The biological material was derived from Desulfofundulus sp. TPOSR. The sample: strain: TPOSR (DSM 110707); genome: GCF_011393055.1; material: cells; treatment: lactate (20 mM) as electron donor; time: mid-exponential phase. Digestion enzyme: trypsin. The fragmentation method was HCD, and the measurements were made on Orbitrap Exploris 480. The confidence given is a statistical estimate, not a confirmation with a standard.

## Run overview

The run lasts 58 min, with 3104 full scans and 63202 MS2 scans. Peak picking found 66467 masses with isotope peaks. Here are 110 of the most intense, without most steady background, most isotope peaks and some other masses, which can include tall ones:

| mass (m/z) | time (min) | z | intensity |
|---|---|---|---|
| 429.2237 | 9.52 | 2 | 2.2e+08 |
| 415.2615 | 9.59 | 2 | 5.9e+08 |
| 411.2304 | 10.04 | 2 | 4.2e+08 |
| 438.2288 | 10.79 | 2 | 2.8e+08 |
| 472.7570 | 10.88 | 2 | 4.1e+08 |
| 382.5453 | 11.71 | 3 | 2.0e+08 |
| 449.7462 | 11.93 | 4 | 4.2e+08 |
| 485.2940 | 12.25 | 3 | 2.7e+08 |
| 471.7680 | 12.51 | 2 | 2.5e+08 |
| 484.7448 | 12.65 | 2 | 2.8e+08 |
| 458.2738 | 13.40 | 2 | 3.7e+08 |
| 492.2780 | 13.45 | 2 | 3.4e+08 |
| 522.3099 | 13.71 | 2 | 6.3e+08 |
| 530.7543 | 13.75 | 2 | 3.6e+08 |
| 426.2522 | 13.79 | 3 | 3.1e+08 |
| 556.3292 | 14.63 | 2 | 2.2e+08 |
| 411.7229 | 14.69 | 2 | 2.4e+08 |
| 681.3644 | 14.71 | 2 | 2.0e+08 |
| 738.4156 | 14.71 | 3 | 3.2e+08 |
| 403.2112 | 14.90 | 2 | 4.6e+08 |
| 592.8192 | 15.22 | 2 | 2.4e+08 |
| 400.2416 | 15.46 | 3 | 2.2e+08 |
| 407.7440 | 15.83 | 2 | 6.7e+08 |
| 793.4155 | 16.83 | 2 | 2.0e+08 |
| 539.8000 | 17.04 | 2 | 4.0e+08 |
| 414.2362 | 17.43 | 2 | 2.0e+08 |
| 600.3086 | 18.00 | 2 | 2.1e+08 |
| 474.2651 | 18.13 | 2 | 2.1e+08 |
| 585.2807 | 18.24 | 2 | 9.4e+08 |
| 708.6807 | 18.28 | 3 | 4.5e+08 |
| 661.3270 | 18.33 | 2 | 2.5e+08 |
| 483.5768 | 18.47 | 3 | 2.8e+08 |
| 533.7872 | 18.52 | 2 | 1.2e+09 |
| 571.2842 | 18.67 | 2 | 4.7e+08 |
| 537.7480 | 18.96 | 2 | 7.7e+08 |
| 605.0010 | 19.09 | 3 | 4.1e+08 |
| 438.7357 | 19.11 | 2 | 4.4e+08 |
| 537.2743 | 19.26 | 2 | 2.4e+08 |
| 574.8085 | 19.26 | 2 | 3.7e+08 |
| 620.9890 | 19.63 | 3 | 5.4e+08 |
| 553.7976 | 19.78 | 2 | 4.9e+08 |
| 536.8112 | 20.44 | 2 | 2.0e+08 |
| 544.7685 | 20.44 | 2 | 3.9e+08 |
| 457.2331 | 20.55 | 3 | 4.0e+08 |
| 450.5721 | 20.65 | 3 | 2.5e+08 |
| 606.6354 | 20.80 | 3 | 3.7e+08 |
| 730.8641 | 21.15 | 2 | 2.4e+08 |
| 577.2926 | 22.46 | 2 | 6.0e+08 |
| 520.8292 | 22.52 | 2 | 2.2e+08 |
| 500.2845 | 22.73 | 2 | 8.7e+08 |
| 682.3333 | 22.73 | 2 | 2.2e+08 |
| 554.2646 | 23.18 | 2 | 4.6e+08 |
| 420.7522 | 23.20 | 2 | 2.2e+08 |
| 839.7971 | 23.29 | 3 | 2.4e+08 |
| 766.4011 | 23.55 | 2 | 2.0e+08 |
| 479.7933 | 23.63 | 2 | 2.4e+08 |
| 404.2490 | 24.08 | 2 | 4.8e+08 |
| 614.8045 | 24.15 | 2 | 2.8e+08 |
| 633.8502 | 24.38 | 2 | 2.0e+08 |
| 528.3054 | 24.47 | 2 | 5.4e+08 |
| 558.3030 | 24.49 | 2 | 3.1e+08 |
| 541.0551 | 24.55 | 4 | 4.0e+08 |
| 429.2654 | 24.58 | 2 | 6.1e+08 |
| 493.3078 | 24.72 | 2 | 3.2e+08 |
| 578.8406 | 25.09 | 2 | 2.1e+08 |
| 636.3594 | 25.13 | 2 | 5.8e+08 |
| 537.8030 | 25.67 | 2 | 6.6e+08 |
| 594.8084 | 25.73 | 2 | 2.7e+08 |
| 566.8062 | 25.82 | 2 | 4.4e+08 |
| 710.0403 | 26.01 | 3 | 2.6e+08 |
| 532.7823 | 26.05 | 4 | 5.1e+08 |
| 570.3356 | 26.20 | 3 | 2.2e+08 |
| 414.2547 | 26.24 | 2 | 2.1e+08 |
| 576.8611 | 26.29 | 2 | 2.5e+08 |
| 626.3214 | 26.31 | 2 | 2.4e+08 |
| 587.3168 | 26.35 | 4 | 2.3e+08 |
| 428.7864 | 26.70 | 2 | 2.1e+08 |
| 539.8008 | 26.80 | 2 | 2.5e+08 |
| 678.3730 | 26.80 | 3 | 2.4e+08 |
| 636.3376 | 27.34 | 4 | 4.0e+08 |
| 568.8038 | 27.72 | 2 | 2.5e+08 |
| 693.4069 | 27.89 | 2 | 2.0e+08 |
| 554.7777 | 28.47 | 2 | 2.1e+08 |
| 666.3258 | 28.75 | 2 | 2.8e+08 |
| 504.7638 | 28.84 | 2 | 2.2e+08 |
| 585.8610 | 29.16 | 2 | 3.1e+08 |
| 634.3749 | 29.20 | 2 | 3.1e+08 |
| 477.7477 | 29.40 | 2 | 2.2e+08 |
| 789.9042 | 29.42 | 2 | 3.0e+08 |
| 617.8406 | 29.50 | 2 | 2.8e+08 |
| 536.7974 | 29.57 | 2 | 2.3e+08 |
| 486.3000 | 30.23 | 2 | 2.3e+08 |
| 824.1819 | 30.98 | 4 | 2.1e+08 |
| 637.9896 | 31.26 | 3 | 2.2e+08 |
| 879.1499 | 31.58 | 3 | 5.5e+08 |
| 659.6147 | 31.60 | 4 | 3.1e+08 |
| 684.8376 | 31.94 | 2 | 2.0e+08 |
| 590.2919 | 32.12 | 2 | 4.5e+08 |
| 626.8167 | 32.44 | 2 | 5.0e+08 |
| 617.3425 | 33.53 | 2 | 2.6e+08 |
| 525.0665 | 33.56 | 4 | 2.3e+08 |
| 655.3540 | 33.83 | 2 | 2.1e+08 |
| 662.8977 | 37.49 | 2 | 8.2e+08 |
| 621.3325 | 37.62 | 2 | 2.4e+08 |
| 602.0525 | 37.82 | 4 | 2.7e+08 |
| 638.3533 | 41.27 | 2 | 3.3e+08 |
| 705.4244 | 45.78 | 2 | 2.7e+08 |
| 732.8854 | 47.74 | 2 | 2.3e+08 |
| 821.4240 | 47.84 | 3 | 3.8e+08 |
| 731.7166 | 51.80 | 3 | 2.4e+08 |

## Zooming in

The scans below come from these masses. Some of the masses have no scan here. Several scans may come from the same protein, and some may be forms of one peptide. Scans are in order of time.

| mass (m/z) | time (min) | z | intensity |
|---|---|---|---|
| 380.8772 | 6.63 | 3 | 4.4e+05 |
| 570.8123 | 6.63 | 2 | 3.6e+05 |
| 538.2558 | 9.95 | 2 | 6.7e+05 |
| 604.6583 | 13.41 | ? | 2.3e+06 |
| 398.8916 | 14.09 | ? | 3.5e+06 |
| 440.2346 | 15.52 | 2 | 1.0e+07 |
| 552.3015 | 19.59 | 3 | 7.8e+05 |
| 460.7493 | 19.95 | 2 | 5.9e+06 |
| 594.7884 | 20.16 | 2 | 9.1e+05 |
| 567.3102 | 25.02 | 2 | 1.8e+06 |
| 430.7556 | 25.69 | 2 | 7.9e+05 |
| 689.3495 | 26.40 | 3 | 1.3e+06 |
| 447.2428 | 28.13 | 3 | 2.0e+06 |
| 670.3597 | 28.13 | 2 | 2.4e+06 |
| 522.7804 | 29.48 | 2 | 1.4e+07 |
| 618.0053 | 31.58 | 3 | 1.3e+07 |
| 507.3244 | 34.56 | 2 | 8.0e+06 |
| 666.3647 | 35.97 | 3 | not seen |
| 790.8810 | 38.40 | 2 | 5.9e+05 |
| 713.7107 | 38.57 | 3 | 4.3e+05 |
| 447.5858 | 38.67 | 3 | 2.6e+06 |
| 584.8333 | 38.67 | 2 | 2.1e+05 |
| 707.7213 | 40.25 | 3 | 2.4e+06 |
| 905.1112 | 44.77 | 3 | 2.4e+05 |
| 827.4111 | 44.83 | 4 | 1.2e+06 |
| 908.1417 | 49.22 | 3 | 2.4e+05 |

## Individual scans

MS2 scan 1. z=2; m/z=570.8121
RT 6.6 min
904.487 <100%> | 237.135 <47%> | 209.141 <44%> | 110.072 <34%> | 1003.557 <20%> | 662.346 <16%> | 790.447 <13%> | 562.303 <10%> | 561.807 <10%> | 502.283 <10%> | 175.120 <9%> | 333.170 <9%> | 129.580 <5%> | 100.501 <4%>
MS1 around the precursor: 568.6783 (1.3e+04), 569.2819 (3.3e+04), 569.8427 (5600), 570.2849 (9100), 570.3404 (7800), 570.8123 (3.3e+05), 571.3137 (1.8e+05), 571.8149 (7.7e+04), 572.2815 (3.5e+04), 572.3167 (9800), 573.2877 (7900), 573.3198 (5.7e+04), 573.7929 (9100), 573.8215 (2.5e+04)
Putative peptide: HVNKTESAVR
Certainty: 0.99
Also possible: none close
Source protein: Peptide chain release factor 2 (prfB, A0A1M6BZA1, Desulfofundulus thermosubterraneus)
Identified fragments: 110.07 Imm-H, 175.12 y(1), 209.14 a(2), 237.14 b(2), 333.17 b(3)-H2O, 502.28 y(9)^2, 561.81 parent-H2O^2, 562.30 parent-NH3^2, 662.35 y(6), 790.45 y(7), 904.49 y(8), 1003.56 y(9)

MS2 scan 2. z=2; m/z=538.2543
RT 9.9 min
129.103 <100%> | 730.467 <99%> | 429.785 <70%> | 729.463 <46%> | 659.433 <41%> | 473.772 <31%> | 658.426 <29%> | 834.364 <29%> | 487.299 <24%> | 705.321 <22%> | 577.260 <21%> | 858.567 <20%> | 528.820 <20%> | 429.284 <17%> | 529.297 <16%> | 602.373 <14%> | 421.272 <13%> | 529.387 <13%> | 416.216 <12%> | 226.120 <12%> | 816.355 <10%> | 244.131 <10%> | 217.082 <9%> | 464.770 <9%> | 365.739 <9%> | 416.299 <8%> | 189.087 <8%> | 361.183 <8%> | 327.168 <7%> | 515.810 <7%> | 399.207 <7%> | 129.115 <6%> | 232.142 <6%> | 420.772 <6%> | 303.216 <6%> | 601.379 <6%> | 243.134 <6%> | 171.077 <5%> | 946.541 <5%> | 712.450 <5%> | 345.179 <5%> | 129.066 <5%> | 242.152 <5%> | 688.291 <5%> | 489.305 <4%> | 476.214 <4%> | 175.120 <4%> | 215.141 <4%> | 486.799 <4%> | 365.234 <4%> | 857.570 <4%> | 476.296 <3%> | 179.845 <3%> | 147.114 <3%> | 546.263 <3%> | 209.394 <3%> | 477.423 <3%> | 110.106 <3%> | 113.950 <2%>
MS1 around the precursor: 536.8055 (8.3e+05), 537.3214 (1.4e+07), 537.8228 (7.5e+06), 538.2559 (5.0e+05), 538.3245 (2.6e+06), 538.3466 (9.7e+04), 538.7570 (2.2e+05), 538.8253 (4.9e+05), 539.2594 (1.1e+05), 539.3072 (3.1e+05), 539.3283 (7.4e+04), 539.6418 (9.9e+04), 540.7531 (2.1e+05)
Putative peptide: GAIEQTDEGR
Certainty: 0.90
Also possible: none close
Source protein: 3'-5' exoribonuclease (SAMN02745219_00392, A0A1M6BCS3, Desulfofundulus thermosubterraneus)
Identified fragments: 129.07 b(2), 129.12 Imm-R, 175.12 y(1), 232.14 y(2), 242.15 b(3), 361.18 y(3), 476.21 y(4), 577.26 y(5), 688.29 y(6)-NH3, 705.32 y(6), 816.36 y(7)-H2O, 834.36 y(7)
Apparently also in the isolation window: TDKAEILRK (2+, m/z 537.33): 147.11 y(1), 217.08 b(2), 303.22 y(2), 345.18 b(3), 416.22 b(4), 416.30 y(3), 529.39 y(4), 658.43 y(5), 729.46 y(6)

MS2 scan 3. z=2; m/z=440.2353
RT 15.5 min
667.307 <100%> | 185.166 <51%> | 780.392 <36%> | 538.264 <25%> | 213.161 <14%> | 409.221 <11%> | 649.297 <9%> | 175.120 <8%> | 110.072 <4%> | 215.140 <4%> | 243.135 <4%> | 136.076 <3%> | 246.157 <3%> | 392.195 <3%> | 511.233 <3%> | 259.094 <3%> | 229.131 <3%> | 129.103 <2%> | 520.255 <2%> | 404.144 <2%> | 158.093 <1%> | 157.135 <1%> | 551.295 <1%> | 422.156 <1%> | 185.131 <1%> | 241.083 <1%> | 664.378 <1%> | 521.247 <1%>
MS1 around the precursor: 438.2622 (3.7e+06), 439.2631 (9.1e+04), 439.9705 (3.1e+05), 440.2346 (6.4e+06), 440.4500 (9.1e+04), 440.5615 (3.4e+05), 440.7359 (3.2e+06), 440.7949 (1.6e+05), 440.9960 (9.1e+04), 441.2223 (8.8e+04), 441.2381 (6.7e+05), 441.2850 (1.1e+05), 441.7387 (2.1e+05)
Putative peptide: VLEEYAR
Certainty: 0.99
Also possible: none close
Source protein: Thiamine-phosphate synthase (thiE, A0A1M6JLT5, Desulfofundulus thermosubterraneus)
Identified fragments: 136.08 Imm-Y, 158.09 y(1)-NH3, 175.12 y(1), 185.17 a(2), 213.16 b(2), 215.14 internal LE-CO, 229.13 y(2)-NH3, 241.08 internal EE-H2O, 243.14 internal LE, 246.16 y(2), 259.09 internal EE, 392.20 y(3)-NH3, 404.14 internal EEY-H2O, 409.22 y(3), 422.16 internal EEY, 520.26 y(4)-H2O, 538.26 y(4), 649.30 y(5)-H2O, 667.31 y(5), 780.39 y(6)

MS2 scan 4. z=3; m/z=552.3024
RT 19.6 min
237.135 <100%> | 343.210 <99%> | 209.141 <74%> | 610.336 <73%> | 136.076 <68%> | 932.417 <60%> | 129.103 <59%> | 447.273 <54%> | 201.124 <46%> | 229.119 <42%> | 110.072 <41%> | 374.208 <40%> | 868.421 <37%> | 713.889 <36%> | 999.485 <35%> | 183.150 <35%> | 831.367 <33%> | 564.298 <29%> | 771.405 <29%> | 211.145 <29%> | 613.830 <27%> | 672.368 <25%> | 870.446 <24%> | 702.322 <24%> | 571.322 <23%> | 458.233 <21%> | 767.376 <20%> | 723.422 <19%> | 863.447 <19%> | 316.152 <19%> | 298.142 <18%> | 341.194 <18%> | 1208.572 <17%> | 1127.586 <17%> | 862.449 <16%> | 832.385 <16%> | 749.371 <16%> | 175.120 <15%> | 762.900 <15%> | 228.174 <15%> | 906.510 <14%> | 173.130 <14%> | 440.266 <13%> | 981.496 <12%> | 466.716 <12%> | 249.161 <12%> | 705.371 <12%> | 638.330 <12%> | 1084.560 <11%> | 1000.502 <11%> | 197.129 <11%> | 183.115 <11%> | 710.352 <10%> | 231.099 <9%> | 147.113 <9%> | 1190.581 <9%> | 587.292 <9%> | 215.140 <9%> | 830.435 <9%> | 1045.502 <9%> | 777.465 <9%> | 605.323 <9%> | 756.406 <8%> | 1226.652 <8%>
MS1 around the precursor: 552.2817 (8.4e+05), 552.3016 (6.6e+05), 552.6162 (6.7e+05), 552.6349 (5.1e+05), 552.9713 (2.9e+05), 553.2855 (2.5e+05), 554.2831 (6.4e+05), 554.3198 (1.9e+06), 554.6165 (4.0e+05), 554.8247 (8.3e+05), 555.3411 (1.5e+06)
Putative peptide: IDSIVKENGQIDPAR
Certainty: 0.99
Also possible: none close
Source protein: 3'-5' exoribonuclease (SAMN02745219_00392, A0A1M6BCS3, Desulfofundulus thermosubterraneus)
Identified fragments: 175.12 y(1), 201.12 a(2), 229.12 b(2), 298.14 b(3)-H2O, 316.15 b(3), 341.19 y(6)-H2O^2, 343.21 y(3), 458.23 y(4), 564.30 y(10)^2, 571.32 y(5), 605.32 y(11)-NH3^2, 613.83 y(11)^2, 705.37 b(13)^2, 713.89 y(13)^2, 756.41 y(7), 771.41 y(14)^2, 870.45 y(8), 999.49 y(9), 1084.56 b(10), 1127.59 y(10), 1226.65 y(11)
Apparently also in the isolation window: HVPIYITEDM(ox)VGHK (3+, m/z 552.28): 147.11 y(1), 237.14 b(2), 440.27 y(4), 447.27 b(4), 610.34 b(5), 702.32 y(6), 723.42 b(6), 831.37 y(7), 932.42 y(8), 1045.50 y(9), 1208.57 y(10)

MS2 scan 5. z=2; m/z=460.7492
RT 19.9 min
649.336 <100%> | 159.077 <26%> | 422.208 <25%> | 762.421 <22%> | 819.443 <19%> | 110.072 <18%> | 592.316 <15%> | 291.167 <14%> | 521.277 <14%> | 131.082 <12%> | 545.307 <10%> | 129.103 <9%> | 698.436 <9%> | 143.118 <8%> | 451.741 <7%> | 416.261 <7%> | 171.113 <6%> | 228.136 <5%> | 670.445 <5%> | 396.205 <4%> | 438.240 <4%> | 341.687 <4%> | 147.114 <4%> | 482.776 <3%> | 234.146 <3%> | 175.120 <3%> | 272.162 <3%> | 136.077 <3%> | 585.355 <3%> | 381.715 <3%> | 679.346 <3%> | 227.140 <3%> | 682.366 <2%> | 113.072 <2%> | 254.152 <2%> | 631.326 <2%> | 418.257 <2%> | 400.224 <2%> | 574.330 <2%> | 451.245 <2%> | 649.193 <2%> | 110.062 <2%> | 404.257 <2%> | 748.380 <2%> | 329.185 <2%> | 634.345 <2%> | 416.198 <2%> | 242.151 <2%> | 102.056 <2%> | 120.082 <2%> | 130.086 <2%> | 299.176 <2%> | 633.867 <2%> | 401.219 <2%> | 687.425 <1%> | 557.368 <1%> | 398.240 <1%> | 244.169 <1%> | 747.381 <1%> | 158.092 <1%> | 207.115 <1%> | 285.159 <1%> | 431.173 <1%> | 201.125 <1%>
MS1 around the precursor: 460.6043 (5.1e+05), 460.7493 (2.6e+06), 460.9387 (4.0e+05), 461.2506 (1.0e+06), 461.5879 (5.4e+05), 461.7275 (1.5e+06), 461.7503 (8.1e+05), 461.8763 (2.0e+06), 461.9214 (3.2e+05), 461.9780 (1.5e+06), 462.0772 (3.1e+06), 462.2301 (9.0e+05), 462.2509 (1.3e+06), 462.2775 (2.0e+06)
Putative peptide: TGLGAVMGSK
Certainty: 0.99
Also possible: none close
Source protein: Aldehyde:ferredoxin oxidoreductase (SAMN02745219_01158, A0A1M6EA87, Desulfofundulus thermosubterraneus)
Identified fragments: 129.10 y(1)-H2O, 130.09 y(1)-NH3, 131.08 a(2), 143.12 internal GL-CO, 147.11 y(1), 159.08 b(2), 171.11 internal GL, 228.14 internal GLG, 234.15 y(2), 242.15 internal LGA, 244.17 a(3), 254.15 b(3)-H2O, 272.16 b(3), 291.17 y(3), 329.19 b(4), 381.72 y(8)^2, 400.22 b(5), 401.22 y(9)-H2O^2, 422.21 y(4), 451.74 parent-H2O^2, 521.28 y(5), 592.32 y(6), 631.33 y(7)-H2O, 649.34 y(7), 762.42 y(8), 819.44 y(9)

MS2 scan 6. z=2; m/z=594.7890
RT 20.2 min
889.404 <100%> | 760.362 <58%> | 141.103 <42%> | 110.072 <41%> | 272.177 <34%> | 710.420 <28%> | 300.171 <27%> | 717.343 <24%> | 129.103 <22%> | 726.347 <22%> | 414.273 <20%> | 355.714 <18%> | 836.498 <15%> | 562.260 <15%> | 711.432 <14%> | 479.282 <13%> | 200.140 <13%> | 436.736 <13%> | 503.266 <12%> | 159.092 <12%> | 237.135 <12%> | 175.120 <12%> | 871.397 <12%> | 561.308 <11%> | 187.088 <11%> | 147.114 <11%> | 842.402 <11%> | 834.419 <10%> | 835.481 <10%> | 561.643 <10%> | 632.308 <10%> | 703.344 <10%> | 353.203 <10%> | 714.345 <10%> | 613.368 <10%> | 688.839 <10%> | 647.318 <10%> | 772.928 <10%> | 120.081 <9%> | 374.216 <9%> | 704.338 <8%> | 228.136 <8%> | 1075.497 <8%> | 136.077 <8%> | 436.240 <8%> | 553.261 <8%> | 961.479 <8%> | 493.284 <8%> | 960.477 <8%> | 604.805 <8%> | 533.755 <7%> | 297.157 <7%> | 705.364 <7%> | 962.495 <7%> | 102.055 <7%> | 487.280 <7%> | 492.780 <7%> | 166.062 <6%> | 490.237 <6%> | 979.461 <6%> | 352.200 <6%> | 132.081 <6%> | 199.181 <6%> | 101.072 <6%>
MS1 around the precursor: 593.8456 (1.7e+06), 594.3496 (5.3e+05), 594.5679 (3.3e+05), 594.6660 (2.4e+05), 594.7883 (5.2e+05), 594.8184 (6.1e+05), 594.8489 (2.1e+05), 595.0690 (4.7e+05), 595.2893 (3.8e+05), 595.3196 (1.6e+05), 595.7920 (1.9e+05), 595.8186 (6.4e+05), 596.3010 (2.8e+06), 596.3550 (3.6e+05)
Putative peptide: unidentified

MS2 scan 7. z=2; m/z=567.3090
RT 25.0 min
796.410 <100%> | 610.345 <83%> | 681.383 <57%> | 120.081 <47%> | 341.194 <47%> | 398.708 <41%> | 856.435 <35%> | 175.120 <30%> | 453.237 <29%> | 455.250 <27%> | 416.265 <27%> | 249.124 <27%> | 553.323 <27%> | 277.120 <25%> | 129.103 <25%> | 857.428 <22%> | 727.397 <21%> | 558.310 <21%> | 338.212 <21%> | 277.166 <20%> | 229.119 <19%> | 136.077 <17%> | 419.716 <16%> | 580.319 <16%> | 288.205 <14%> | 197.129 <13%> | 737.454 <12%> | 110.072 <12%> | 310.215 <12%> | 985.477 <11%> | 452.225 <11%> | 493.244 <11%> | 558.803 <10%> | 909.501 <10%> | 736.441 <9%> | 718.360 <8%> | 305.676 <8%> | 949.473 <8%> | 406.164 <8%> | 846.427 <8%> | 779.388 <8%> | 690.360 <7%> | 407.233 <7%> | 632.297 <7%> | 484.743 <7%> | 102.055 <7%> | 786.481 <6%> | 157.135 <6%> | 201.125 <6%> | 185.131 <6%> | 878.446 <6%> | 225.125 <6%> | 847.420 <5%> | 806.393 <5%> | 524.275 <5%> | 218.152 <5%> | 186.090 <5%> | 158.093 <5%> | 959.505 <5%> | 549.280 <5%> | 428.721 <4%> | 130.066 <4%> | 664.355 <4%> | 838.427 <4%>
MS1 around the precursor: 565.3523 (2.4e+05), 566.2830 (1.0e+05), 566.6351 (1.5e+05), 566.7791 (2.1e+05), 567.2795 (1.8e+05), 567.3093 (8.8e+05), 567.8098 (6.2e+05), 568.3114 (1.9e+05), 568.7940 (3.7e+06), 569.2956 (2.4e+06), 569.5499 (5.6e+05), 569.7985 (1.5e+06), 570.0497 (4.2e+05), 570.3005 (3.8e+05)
Putative peptide: (pyro)-QLIDAGHQLR
Certainty: 0.99
Also possible: none close
Source protein: Thiamine-phosphate synthase (thiE, A0A1M6JLT5, Desulfofundulus thermosubterraneus)
Identified fragments: 110.07 Imm-H, 158.09 y(1)-NH3, 175.12 y(1), 197.13 a(2), 201.13 internal ID-CO, 225.13 b(2), 229.12 internal ID, 288.21 y(2), 305.68 y(5)^2, 310.22 a(3), 338.21 b(3), 341.19 y(6)^2, 398.71 y(7)^2, 416.27 y(3), 453.24 b(4), 455.25 y(8)^2, 524.28 b(5), 553.32 y(4), 558.31 parent-H2O^2, 558.80 parent-NH3^2, 610.35 y(5), 664.36 y(6)-NH3, 681.38 y(6), 690.36 a(7), 718.36 b(7), 779.39 y(7)-NH3, 796.41 y(7), 909.50 y(8), 959.51 b(9)

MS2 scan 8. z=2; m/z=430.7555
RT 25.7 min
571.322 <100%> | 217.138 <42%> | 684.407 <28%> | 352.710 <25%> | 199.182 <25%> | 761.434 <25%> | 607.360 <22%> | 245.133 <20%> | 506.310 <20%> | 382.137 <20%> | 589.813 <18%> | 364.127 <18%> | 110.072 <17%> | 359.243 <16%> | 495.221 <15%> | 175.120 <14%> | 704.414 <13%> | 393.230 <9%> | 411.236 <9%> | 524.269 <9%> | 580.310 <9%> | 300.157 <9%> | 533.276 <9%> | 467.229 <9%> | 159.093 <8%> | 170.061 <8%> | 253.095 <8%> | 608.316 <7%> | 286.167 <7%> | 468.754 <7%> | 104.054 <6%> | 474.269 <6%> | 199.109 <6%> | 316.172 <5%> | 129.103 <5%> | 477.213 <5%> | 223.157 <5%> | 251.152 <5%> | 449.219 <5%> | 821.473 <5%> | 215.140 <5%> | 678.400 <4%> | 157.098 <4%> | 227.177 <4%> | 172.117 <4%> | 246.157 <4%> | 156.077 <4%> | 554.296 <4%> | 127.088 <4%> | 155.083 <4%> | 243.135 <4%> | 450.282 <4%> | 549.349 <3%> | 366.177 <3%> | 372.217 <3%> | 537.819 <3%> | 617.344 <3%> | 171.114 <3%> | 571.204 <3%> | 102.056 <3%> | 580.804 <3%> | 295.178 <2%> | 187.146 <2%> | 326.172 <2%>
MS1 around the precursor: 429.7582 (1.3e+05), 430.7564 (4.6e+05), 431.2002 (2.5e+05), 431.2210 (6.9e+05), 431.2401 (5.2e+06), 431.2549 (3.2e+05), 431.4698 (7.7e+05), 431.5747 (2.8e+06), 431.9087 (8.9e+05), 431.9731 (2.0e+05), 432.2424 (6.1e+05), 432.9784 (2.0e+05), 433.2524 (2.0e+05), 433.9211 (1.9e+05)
Putative peptide: VGPTLFAR
Certainty: 0.99
Also possible: none close
Source protein: Aldehyde:ferredoxin oxidoreductase (SAMN02745219_01158, A0A1M6EA87, Desulfofundulus thermosubterraneus)
Identified fragments: 129.10 a(2), 157.10 b(2), 175.12 y(1), 246.16 y(2), 295.18 y(5)-H2O^2, 352.71 y(6)^2, 372.22 y(7)-H2O^2, 393.23 y(3), 506.31 y(4), 607.36 y(5), 704.41 y(6), 761.43 y(7)

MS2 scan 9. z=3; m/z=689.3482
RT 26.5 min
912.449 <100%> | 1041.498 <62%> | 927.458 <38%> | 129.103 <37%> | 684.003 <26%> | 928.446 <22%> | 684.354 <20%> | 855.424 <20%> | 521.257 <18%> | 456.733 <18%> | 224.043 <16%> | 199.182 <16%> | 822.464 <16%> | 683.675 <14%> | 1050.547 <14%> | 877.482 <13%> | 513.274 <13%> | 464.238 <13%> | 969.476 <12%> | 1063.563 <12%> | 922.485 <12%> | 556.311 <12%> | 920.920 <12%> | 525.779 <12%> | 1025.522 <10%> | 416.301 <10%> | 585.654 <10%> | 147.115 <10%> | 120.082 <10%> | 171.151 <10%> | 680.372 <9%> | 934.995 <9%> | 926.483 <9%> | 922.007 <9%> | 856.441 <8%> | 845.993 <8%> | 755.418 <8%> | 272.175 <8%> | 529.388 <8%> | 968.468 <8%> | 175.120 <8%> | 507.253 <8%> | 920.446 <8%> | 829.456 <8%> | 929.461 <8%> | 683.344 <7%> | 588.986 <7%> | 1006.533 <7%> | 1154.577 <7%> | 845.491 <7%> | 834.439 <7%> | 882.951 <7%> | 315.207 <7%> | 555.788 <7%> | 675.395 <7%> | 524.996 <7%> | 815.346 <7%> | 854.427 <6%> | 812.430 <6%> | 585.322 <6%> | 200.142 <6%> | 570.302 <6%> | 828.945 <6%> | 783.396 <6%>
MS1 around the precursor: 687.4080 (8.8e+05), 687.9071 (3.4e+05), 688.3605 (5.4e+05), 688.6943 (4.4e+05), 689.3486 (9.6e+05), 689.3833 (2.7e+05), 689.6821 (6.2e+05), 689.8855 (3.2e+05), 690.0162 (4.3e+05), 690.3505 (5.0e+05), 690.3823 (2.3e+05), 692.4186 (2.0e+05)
Putative peptide: no confident match

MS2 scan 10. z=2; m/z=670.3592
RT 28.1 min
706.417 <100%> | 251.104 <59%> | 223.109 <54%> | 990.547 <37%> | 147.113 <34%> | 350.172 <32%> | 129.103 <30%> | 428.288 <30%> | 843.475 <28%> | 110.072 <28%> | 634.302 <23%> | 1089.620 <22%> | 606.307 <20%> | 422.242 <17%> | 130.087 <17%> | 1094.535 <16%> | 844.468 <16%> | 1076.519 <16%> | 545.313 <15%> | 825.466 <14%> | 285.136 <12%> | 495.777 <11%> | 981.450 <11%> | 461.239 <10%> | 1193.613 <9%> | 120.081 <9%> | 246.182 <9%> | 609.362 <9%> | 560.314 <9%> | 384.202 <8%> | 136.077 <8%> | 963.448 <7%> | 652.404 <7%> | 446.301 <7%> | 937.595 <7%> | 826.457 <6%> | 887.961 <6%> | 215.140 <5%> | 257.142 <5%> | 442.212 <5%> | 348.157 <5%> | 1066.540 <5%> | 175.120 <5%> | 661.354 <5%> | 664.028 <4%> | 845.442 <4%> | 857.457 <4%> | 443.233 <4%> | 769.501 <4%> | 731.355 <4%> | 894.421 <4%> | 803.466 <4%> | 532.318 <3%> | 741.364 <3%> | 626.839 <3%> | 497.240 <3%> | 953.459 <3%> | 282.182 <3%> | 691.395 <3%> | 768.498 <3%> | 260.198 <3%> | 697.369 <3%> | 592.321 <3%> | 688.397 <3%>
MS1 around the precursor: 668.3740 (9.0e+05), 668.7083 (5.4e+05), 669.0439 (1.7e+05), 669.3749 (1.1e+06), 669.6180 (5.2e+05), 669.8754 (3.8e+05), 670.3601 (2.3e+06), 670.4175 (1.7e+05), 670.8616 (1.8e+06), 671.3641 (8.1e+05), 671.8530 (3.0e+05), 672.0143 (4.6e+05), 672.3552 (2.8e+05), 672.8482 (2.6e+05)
Putative peptide: SYVFHPYSLVK
Certainty: 0.99
Also possible: none close
Source protein: Peptide chain release factor 2 (prfB, A0A1M6BZA1, Desulfofundulus thermosubterraneus)
Identified fragments: 110.07 Imm-H, 120.08 Imm-F, 129.10 y(1)-H2O, 130.09 y(1)-NH3, 136.08 Imm-Y, 147.11 y(1), 223.11 a(2), 246.18 y(2), 251.10 b(2), 257.14 internal FH-CO, 285.14 internal FH, 348.16 internal PYS, 350.17 b(3), 384.20 internal VFH, 422.24 y(7)^2, 428.29 y(4)-H2O, 446.30 y(4), 461.24 internal PYSL, 495.78 y(8)^2, 497.24 b(4), 545.31 y(9)^2, 560.31 internal PYSLV, 606.31 a(5), 609.36 y(5), 626.84 y(10)^2, 634.30 b(5), 661.35 parent-H2O^2, 706.42 y(6), 731.36 b(6), 825.47 y(7)-H2O, 826.46 y(7)-NH3, 843.48 y(7), 894.42 b(7), 953.46 a(8), 963.45 b(8)-H2O, 981.45 b(8), 990.55 y(8), 1066.54 a(9), 1076.52 b(9)-H2O, 1089.62 y(9), 1094.54 b(9), 1193.61 b(10)

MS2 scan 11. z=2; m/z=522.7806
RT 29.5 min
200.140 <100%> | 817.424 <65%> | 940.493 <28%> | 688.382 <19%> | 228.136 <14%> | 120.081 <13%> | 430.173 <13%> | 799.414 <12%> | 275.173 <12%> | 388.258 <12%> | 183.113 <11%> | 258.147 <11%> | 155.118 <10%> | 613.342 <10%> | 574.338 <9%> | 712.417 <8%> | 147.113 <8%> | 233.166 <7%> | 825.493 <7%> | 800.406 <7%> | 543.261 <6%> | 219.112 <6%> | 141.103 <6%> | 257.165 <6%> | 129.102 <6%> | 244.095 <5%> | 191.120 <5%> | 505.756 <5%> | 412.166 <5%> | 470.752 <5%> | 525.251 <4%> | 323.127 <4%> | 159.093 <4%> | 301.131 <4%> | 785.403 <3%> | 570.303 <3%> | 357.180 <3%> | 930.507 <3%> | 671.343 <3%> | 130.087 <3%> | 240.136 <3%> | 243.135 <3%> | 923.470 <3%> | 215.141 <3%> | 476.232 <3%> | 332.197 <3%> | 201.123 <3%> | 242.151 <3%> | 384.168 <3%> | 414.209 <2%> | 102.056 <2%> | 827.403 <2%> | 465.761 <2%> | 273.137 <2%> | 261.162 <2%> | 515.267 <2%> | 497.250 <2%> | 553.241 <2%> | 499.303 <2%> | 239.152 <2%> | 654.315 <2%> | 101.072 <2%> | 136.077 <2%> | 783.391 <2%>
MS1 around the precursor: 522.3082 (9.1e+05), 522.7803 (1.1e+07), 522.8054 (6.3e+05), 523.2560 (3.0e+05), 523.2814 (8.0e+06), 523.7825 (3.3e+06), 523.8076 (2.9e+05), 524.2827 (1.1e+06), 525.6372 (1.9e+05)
Putative peptide: NIENWLQK
Certainty: 0.99
Also possible: none close
Source protein: Bifunctional protein GlmU (glmU, A0A1M6CUI8, Desulfofundulus thermosubterraneus)
Identified fragments: 101.07 Imm-Q, 102.06 Imm-E, 129.10 y(1)-H2O, 130.09 y(1)-NH3, 147.11 y(1), 159.09 Imm-W, 200.14 a(2), 215.14 internal IE-CO, 228.14 b(2), 242.15 internal LQ, 243.14 internal IE, 244.10 internal EN, 258.15 y(2)-NH3, 273.14 internal NW-CO, 275.17 y(2), 301.13 internal NW, 357.18 b(3), 388.26 y(3), 412.17 internal ENW-H2O, 430.17 internal ENW, 465.76 y(7)^2, 543.26 internal IENW, 574.34 y(4), 688.38 y(5), 799.41 y(6)-H2O, 800.41 y(6)-NH3, 817.42 y(6), 930.51 y(7)

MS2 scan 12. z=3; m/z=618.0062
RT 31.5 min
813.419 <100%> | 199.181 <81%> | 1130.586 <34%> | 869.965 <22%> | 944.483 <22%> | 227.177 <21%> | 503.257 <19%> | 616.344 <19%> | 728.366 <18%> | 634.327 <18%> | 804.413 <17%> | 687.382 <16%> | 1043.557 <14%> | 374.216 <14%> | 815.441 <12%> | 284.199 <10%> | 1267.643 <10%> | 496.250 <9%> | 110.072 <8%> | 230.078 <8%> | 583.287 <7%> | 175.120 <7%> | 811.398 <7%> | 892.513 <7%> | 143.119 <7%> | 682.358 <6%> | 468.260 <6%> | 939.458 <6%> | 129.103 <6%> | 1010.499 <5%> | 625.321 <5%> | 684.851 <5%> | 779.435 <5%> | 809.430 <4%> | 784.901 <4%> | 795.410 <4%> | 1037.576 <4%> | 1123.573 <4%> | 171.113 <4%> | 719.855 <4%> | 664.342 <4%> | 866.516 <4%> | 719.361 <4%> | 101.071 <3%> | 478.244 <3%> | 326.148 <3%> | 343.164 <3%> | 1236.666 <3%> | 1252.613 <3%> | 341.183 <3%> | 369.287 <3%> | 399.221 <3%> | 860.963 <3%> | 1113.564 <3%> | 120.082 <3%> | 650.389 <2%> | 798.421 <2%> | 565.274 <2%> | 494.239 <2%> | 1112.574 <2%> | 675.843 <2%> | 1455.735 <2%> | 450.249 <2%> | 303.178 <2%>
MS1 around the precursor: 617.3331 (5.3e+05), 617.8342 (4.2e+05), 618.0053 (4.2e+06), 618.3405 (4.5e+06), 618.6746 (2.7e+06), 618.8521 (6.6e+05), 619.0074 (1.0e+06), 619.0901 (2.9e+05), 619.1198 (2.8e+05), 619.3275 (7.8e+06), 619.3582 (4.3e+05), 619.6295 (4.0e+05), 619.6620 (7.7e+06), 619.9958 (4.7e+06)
Putative peptide: IIGISTHSVEQALEAQR
Certainty: 0.99
Also possible: none close
Source protein: Thiamine-phosphate synthase (thiE, A0A1M6JLT5, Desulfofundulus thermosubterraneus)
Identified fragments: 101.07 Imm-Q, 110.07 Imm-H, 143.12 internal IG-CO, 171.11 internal IG, 175.12 y(1), 199.18 a(2), 227.18 b(2), 284.20 b(3), 303.18 y(2), 326.15 internal STH, 374.22 y(3), 399.22 y(7)-H2O^2, 503.26 y(4), 616.34 y(5), 625.32 y(11)-H2O^2, 634.33 y(11)^2, 675.84 y(12)-H2O^2, 684.85 y(12)^2, 687.38 y(6), 719.36 y(13)-H2O^2, 719.86 y(13)-NH3^2, 728.37 y(13)^2, 798.42 y(7)-NH3, 804.41 y(15)-H2O^2, 813.42 y(15)^2, 815.44 y(7), 860.96 y(16)-H2O^2, 869.97 y(16)^2, 944.48 y(8), 1037.58 b(10), 1043.56 y(9), 1112.57 y(10)-H2O, 1113.56 y(10)-NH3, 1130.59 y(10), 1236.67 b(12), 1267.64 y(11), 1455.74 y(13)

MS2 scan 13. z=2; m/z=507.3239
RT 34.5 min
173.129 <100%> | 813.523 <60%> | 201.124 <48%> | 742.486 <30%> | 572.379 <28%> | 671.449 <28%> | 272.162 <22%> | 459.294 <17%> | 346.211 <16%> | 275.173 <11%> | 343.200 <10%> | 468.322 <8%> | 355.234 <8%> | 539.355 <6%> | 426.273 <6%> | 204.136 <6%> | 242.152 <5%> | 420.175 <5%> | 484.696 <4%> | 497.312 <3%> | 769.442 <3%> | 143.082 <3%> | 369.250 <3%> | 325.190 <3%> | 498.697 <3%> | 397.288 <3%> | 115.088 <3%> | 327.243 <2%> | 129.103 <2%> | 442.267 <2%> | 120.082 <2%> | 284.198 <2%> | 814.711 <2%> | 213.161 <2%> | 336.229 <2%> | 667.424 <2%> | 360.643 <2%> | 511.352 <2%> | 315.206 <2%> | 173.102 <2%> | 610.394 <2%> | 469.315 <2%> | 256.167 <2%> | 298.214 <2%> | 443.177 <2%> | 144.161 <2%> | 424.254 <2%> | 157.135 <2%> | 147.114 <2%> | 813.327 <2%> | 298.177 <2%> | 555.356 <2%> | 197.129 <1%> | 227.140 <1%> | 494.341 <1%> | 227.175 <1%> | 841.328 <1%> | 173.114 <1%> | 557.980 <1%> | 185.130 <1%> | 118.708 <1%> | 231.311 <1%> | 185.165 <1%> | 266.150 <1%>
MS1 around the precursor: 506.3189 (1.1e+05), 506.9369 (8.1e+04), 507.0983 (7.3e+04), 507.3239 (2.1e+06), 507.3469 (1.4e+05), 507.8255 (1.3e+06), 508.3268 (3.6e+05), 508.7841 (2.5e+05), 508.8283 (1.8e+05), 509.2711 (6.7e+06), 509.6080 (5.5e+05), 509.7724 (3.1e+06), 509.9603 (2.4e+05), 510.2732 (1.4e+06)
Putative peptide: SLAAVILAAGK
Certainty: 0.99
Also possible: none close
Source protein: Bifunctional protein GlmU (glmU, A0A1M6CUI8, Desulfofundulus thermosubterraneus)
Identified fragments: 115.09 internal AA-CO, 129.10 y(1)-H2O, 143.08 internal AA, 147.11 y(1), 157.14 internal LA-CO, 173.13 a(2), 185.13 internal LA, 185.17 internal VI-CO, 201.12 b(2), 204.14 y(2), 213.16 internal VI, 227.18 internal IL, 242.15 internal AAV, 256.17 internal LAA, 272.16 b(3), 275.17 y(3), 284.20 internal AVI, 298.21 internal ILA, 315.21 a(4), 325.19 b(4)-H2O, 336.23 y(7)^2, 343.20 b(4), 346.21 y(4), 355.23 internal LAAV, 369.25 internal ILAA, 424.25 b(5)-H2O, 442.27 b(5), 459.29 y(5), 555.36 b(6), 572.38 y(6), 671.45 y(7), 742.49 y(8), 813.52 y(9)

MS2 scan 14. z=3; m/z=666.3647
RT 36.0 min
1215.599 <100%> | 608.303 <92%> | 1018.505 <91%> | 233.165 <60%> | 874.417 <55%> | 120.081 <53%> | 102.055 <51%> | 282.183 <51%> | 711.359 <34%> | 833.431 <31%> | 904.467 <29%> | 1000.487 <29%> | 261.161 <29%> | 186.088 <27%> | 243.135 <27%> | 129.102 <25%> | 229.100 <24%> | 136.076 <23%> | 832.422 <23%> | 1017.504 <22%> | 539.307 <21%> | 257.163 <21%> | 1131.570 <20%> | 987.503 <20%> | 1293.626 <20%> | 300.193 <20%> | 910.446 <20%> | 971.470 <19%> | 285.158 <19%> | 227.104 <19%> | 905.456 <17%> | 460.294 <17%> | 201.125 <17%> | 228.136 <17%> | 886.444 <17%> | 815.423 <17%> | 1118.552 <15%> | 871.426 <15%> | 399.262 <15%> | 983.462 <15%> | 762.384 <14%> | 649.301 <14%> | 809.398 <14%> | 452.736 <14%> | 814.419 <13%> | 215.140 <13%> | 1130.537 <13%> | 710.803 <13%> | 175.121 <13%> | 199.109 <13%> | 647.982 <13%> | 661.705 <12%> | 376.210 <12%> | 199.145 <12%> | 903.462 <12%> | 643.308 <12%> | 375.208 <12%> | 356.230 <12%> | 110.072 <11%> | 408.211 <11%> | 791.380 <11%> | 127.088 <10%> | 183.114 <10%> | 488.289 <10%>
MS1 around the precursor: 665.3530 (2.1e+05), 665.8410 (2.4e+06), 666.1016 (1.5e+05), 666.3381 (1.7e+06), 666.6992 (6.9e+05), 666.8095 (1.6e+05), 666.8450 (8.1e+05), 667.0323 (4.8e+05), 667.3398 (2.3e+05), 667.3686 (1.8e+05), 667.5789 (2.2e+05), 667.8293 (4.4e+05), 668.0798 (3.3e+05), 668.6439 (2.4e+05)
Putative peptide: LSVVVAGGVPMIYGDLGHGR
Certainty: 0.99
Also possible: none close
Source protein: AAA family ATPase (GFC01_00425, A0A6N7IMD9, Desulfofundulus thermobenzoicus)
Identified fragments: 110.07 Imm-H, 136.08 Imm-Y, 175.12 y(1), 183.11 b(2)-H2O, 186.09 internal AGG, 201.13 b(2), 228.14 internal VAG, 282.18 b(3)-H2O, 285.16 internal VAGG, 300.19 b(3), 399.26 b(4), 408.21 y(4)-H2O, 539.31 y(5), 608.30 y(11)^2, 711.36 y(7), 874.42 y(8), 987.50 y(9), 1118.55 y(10), 1215.60 y(11)

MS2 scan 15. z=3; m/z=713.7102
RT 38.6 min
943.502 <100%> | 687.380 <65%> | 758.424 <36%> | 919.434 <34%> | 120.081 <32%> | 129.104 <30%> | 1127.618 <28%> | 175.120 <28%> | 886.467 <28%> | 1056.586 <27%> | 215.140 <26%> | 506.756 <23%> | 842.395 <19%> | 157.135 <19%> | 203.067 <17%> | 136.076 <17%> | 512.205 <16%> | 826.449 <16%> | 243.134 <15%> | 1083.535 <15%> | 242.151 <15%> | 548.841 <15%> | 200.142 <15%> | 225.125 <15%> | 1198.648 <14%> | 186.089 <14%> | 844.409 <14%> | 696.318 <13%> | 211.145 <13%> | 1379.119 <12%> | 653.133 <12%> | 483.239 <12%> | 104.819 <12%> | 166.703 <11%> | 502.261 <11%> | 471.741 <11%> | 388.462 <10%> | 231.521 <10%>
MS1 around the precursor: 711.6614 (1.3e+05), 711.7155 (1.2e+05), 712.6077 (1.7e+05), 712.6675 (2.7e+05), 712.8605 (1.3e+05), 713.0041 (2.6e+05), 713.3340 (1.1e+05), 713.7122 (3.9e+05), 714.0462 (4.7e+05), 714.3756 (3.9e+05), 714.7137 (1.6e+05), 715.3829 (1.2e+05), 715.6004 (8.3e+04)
Putative peptide: ELGDDAIQVAAIGQAGENLVR
Certainty: 0.99
Also possible: none close
Source protein: Aldehyde:ferredoxin oxidoreductase (SAMN02745219_01158, A0A1M6EA87, Desulfofundulus thermosubterraneus)
Identified fragments: 175.12 y(1), 186.09 internal GQ, 215.14 a(2), 225.13 b(2)-H2O, 242.15 internal IQ, 243.13 b(2), 512.21 b(5)-H2O, 687.38 y(6), 696.32 b(7)-H2O, 758.42 y(7), 842.40 b(8), 886.47 y(8), 943.50 y(9), 1056.59 y(10), 1083.54 b(11), 1127.62 y(11), 1198.65 y(12)

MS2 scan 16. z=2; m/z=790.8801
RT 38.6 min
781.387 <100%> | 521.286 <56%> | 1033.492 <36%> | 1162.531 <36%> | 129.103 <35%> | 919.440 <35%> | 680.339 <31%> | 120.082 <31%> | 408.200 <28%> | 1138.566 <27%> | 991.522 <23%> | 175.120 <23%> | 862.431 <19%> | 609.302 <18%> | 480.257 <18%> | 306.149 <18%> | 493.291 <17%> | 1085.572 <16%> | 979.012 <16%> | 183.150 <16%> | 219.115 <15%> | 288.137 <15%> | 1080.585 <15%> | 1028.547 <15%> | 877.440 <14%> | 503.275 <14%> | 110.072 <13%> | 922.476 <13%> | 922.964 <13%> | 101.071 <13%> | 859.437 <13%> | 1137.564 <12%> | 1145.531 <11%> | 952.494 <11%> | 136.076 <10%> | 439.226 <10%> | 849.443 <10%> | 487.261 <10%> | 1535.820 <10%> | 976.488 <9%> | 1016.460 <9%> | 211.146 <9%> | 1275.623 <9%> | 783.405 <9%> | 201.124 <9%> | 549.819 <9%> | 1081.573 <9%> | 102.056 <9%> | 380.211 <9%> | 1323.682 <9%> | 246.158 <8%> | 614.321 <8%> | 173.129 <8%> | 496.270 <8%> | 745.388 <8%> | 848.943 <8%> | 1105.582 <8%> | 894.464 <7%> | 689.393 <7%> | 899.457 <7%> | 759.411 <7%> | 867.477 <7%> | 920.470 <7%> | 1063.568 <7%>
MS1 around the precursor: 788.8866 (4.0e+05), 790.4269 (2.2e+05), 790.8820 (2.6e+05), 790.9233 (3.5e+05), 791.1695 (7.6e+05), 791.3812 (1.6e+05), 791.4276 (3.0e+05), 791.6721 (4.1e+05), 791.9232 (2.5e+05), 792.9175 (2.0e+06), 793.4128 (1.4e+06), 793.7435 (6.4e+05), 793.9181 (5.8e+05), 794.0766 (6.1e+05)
Putative peptide: FASIENGPFDAWAR
Certainty: 0.99
Also possible: none close
Source protein: Aldehyde:ferredoxin oxidoreductase (SAMN02745219_01158, A0A1M6EA87, Desulfofundulus thermosubterraneus)
Identified fragments: 102.06 Imm-E, 120.08 Imm-F, 175.12 y(1), 219.12 b(2), 246.16 y(2), 288.14 b(3)-H2O, 306.15 b(3), 503.28 y(4), 862.43 y(7), 919.44 y(8), 1016.46 y(9)-NH3, 1033.49 y(9), 1162.53 y(10), 1275.62 y(11)
Apparently also in the isolation window: AAQHIPMQVNPATSHLFIVNPLTAESFAR (4+, m/z 790.92): 408.20 b(4), 480.26 y(4), 521.29 b(5), 609.30 y(5), 680.34 y(6), 781.39 y(7), 877.44 b(8)

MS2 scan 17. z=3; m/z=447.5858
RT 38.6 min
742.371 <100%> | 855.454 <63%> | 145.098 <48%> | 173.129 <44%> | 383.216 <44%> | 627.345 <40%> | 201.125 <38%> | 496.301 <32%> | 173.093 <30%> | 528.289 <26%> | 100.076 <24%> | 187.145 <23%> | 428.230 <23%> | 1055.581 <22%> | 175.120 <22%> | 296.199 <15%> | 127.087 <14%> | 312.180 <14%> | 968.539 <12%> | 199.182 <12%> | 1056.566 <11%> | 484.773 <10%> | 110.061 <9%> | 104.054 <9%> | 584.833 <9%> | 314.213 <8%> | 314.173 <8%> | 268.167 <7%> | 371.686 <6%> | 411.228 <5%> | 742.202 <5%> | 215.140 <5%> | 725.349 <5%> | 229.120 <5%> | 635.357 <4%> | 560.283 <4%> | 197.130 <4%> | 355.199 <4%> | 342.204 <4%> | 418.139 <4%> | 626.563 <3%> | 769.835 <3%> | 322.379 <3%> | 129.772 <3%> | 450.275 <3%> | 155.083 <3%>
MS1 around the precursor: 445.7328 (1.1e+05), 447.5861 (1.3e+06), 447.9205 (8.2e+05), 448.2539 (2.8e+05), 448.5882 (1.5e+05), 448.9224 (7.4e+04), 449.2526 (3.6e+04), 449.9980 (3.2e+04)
Putative peptide: ATISLLDMIAHR
Certainty: 0.99
Also possible: none close
Source protein: Aldehyde:ferredoxin oxidoreductase (SAMN02745219_01158, A0A1M6EA87, Desulfofundulus thermosubterraneus)
Identified fragments: 104.05 Imm-M, 145.10 a(2), 155.08 b(2)-H2O, 173.09 b(2), 173.13 internal IS-CO, 175.12 y(1), 187.15 internal TI-CO, 197.13 internal TI-H2O, 201.13 internal IS, 215.14 internal TI, 229.12 internal LD, 268.17 b(3)-H2O, 312.18 y(2), 314.17 y(5)^2, 342.20 internal LLD, 355.20 b(4)-H2O, 371.69 y(6)^2, 383.22 y(3), 428.23 y(7)^2, 484.77 y(8)^2, 496.30 y(4), 528.29 y(9)^2, 584.83 y(10)^2, 627.35 y(5), 635.36 y(11)^2, 725.35 y(6)-NH3, 742.37 y(6), 855.45 y(7), 968.54 y(8), 1055.58 y(9)

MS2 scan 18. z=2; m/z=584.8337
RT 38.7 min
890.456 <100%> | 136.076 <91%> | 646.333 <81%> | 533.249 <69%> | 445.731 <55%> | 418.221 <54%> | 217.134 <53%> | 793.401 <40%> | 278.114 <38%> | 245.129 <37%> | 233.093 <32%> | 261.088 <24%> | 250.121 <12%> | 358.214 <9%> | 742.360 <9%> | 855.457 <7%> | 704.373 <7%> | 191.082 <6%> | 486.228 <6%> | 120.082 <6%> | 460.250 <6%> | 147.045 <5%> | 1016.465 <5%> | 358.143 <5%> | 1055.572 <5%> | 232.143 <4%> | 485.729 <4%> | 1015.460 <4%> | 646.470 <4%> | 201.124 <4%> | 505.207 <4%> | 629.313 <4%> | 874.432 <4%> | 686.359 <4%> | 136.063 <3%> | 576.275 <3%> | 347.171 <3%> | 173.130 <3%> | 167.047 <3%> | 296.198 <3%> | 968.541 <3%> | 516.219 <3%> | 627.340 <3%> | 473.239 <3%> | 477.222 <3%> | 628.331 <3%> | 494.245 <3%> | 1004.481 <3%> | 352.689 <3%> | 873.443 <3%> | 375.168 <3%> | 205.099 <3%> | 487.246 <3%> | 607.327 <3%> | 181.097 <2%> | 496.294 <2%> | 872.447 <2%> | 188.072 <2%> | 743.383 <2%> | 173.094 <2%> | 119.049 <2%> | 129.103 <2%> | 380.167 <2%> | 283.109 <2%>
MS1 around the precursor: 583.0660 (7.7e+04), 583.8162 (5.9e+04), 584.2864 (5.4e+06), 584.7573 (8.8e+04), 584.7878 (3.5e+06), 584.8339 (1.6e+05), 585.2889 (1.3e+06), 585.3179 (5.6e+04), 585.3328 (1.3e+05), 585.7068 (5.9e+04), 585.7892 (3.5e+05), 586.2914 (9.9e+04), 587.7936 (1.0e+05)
Relative to scan 17, this peptide measures about 172.08 Da lighter. The two peak together, so the shorter may have broken off the longer in the ion source. The peaks in common include scan 17's y(4), y(5), y(6), y(7), y(8) and y(9).
Putative peptide: ISLLDMIAHR
Certainty: 0.65
Also possible: none close
Source protein: Aldehyde:ferredoxin oxidoreductase (SAMN02745219_01158, A0A1M6EA87, Desulfofundulus thermosubterraneus), if the peptide is right
Identified fragments: 173.13 a(2), 201.12 b(2), 296.20 b(3)-H2O, 496.29 y(4), 627.34 y(5), 742.36 y(6), 855.46 y(7), 968.54 y(8), 1055.57 y(9)

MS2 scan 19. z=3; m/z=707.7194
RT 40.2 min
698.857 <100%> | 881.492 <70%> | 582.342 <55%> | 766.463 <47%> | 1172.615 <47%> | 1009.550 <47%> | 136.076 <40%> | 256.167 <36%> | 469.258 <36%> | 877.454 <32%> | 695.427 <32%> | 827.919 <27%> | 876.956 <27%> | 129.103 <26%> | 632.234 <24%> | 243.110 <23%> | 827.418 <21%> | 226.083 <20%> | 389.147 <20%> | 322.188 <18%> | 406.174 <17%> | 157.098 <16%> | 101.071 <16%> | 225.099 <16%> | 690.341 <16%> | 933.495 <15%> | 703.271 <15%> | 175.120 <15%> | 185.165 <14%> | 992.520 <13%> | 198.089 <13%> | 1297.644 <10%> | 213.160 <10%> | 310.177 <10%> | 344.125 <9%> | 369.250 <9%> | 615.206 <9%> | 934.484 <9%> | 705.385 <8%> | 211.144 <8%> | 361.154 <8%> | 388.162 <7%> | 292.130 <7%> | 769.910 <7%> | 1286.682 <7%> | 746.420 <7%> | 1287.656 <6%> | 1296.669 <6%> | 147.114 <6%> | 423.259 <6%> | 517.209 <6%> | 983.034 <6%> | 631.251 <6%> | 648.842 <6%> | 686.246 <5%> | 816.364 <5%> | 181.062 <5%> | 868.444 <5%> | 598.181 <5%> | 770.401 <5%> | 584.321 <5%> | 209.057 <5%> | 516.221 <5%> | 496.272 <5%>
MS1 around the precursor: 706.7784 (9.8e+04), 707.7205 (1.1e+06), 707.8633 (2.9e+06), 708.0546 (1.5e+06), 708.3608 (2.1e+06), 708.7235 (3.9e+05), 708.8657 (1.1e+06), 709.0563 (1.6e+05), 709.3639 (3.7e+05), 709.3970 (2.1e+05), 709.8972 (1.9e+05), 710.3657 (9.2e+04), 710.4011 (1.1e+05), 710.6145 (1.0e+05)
Putative peptide: GVVLVDEIENGLHHSVLYK
Certainty: 0.99
Also possible: none close
Source protein: AAA family ATPase (GFC01_00425, A0A6N7IMD9, Desulfofundulus thermobenzoicus)
Identified fragments: 129.10 a(2), 136.08 Imm-Y, 147.11 y(1), 157.10 b(2), 256.17 b(3), 310.18 y(2), 369.25 b(4), 423.26 y(3), 584.32 y(10)^2, 648.84 y(11)^2, 705.39 y(12)^2, 746.42 y(6), 769.91 y(13)^2, 827.42 y(14)^2, 827.92 y(14)^2 13C, 868.44 y(15)-NH3^2, 876.96 y(15)^2, 877.45 y(15)^2 13C, 933.50 y(16)^2, 983.03 y(17)^2, 1296.67 y(11)
Apparently also in the isolation window: QNYQDAILFFR (2+, m/z 707.86): 175.12 y(1), 243.11 b(2), 322.19 y(2), 406.17 b(3), 469.26 y(3), 582.34 y(4), 695.43 y(5), 766.46 y(6), 881.49 y(7), 1009.55 y(8), 1172.62 y(9)

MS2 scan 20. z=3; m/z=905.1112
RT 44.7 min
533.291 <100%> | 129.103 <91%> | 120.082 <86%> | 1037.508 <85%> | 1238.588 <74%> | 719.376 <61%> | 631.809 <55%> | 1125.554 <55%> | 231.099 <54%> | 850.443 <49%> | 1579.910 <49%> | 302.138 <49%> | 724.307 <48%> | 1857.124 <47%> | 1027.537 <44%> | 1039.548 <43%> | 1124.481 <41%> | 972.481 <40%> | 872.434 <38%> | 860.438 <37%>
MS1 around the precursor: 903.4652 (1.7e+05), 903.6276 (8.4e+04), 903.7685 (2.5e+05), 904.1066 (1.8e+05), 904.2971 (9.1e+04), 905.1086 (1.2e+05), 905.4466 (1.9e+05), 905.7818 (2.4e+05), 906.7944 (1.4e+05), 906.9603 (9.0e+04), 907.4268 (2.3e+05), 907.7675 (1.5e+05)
Putative peptide: TEASALSPATGLFGTANSGNFWGSELK
Certainty: 0.60
Also possible: none close
Source protein: Aldehyde:ferredoxin oxidoreductase (SAMN02745219_01158, A0A1M6EA87, Desulfofundulus thermosubterraneus), if the peptide is right
Identified fragments: 120.08 Imm-F, 129.10 y(1)-H2O, 231.10 b(2), 302.14 b(3), 533.29 y(5), 719.38 y(6), 1037.51 y(9), 1238.59 y(11)

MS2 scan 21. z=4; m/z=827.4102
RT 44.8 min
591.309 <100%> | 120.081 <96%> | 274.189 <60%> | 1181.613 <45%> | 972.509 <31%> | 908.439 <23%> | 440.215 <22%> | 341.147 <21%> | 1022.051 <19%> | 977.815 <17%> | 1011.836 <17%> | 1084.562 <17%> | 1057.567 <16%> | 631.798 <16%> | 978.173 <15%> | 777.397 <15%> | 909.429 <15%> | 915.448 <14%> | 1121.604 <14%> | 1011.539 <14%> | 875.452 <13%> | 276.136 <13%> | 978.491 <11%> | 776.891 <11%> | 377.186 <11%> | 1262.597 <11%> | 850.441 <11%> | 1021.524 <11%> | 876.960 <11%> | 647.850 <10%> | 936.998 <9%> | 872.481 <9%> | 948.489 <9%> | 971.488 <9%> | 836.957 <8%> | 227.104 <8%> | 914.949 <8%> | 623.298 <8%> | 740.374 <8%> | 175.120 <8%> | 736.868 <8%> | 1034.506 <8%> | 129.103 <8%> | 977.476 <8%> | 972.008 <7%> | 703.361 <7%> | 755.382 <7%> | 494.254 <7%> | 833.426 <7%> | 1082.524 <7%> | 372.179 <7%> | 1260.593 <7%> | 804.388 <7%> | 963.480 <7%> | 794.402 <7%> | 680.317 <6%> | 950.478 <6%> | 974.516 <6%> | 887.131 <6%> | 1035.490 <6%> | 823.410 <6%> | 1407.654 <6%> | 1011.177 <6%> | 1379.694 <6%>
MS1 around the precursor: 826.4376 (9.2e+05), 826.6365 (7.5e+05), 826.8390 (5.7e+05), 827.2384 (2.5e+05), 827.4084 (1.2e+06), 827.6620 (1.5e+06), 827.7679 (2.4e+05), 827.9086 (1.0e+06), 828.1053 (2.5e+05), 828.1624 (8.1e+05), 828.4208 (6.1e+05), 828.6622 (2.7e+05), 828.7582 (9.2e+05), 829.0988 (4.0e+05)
Putative peptide: none found

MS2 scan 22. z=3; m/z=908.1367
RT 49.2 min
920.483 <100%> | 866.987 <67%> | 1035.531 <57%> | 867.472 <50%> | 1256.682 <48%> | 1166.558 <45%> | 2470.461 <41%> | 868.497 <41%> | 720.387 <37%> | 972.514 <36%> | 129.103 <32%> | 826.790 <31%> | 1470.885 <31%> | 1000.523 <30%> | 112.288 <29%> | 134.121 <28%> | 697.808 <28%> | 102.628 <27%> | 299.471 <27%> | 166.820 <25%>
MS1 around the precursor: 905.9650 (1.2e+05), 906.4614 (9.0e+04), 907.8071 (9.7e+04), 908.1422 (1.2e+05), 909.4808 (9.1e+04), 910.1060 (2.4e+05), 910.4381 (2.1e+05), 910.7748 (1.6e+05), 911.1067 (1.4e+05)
Putative peptide: RQIVEELMLSGVTVMDPATTFIDR as its M+1 isotope
Certainty: 0.55
Also possible: none close
Source protein: Bifunctional protein GlmU (glmU, A0A1M6CUI8, Desulfofundulus thermosubterraneus), if the peptide is right
Identified fragments: 720.39 b(13)-NH3^2, 868.50 b(7), 920.48 y(8), 1035.53 y(9), 1166.56 y(10), 1256.68 b(11)

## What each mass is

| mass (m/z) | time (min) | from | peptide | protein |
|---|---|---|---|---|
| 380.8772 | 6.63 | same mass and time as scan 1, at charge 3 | HVNKTESAVR | prfB |
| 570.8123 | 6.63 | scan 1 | HVNKTESAVR | prfB |
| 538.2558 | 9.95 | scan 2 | GAIEQTDEGR | 3'-5' exoribonuclease (A0A1M6BCS3) |
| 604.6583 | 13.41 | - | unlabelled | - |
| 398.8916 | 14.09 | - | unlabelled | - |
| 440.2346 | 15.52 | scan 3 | VLEEYAR | thiE |
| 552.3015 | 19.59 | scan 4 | IDSIVKENGQIDPAR | 3'-5' exoribonuclease (A0A1M6BCS3) |
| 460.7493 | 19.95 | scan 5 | TGLGAVMGSK | Aldehyde:ferredoxin oxidoreductase (A0A1M6EA87) |
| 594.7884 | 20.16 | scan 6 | unlabelled | - |
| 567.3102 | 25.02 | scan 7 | (pyro)-QLIDAGHQLR | thiE |
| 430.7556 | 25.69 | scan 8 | VGPTLFAR | Aldehyde:ferredoxin oxidoreductase (A0A1M6EA87) |
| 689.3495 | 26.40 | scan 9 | unlabelled | - |
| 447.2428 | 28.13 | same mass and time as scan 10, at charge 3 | SYVFHPYSLVK | prfB |
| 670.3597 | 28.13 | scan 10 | SYVFHPYSLVK | prfB |
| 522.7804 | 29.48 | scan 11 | NIENWLQK | glmU |
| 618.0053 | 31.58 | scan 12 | IIGISTHSVEQALEAQR | thiE |
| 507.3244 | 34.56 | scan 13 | SLAAVILAAGK | glmU |
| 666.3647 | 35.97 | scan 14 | LSVVVAGGVPMIYGDLGHGR | AAA family ATPase (A0A6N7IMD9) |
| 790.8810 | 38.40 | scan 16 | FASIENGPFDAWAR | Aldehyde:ferredoxin oxidoreductase (A0A1M6EA87) |
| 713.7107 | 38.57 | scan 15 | ELGDDAIQVAAIGQAGENLVR | Aldehyde:ferredoxin oxidoreductase (A0A1M6EA87) |
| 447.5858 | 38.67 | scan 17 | ATISLLDMIAHR | Aldehyde:ferredoxin oxidoreductase (A0A1M6EA87) |
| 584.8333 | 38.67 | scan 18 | ISLLDMIAHR (uncertain) | Aldehyde:ferredoxin oxidoreductase (A0A1M6EA87), if the peptide is right |
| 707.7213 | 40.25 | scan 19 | GVVLVDEIENGLHHSVLYK | AAA family ATPase (A0A6N7IMD9) |
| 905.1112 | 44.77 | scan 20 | TEASALSPATGLFGTANSGNFWGSELK (uncertain) | Aldehyde:ferredoxin oxidoreductase (A0A1M6EA87), if the peptide is right |
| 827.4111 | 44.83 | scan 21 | unlabelled | - |
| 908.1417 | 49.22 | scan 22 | RQIVEELMLSGVTVMDPATTFIDR as its M+1 isotope (uncertain) | glmU, if the peptide is right |

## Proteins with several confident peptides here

- Scans 1 and 10: 2 peptides of Peptide chain release factor 2 (prfB, A0A1M6BZA1, Desulfofundulus thermosubterraneus). These scans cover residues 213-222 and 285-295 of its 328 residues.
- Scans 2 and 4: 2 peptides of 3'-5' exoribonuclease (SAMN02745219_00392, A0A1M6BCS3, Desulfofundulus thermosubterraneus). These scans cover residues 86-100 and 206-215 of its 313 residues.
- Scans 3, 7 and 12: 3 peptides of Thiamine-phosphate synthase (thiE, A0A1M6JLT5, Desulfofundulus thermosubterraneus). These scans cover residues 161-167, 255-264 and 312-328 of its 421 residues.
- Scans 5, 8, 15, 16 and 17: 5 peptides of Aldehyde:ferredoxin oxidoreductase (SAMN02745219_01158, A0A1M6EA87, Desulfofundulus thermosubterraneus). These scans cover residues 152-196, 382-393 and 534-541 of its 650 residues. Scans 18 and 20 may belong here too.
- Scans 11 and 13: 2 peptides of Bifunctional protein GlmU (glmU, A0A1M6CUI8, Desulfofundulus thermosubterraneus). These scans cover residues 2-12 and 444-451 of its 461 residues. Scan 22 may belong here too.
- Scans 14 and 19: 2 peptides of AAA family ATPase (GFC01_00425, A0A6N7IMD9, Desulfofundulus thermobenzoicus). These scans cover residues 226-245 and 272-290 of its 364 residues.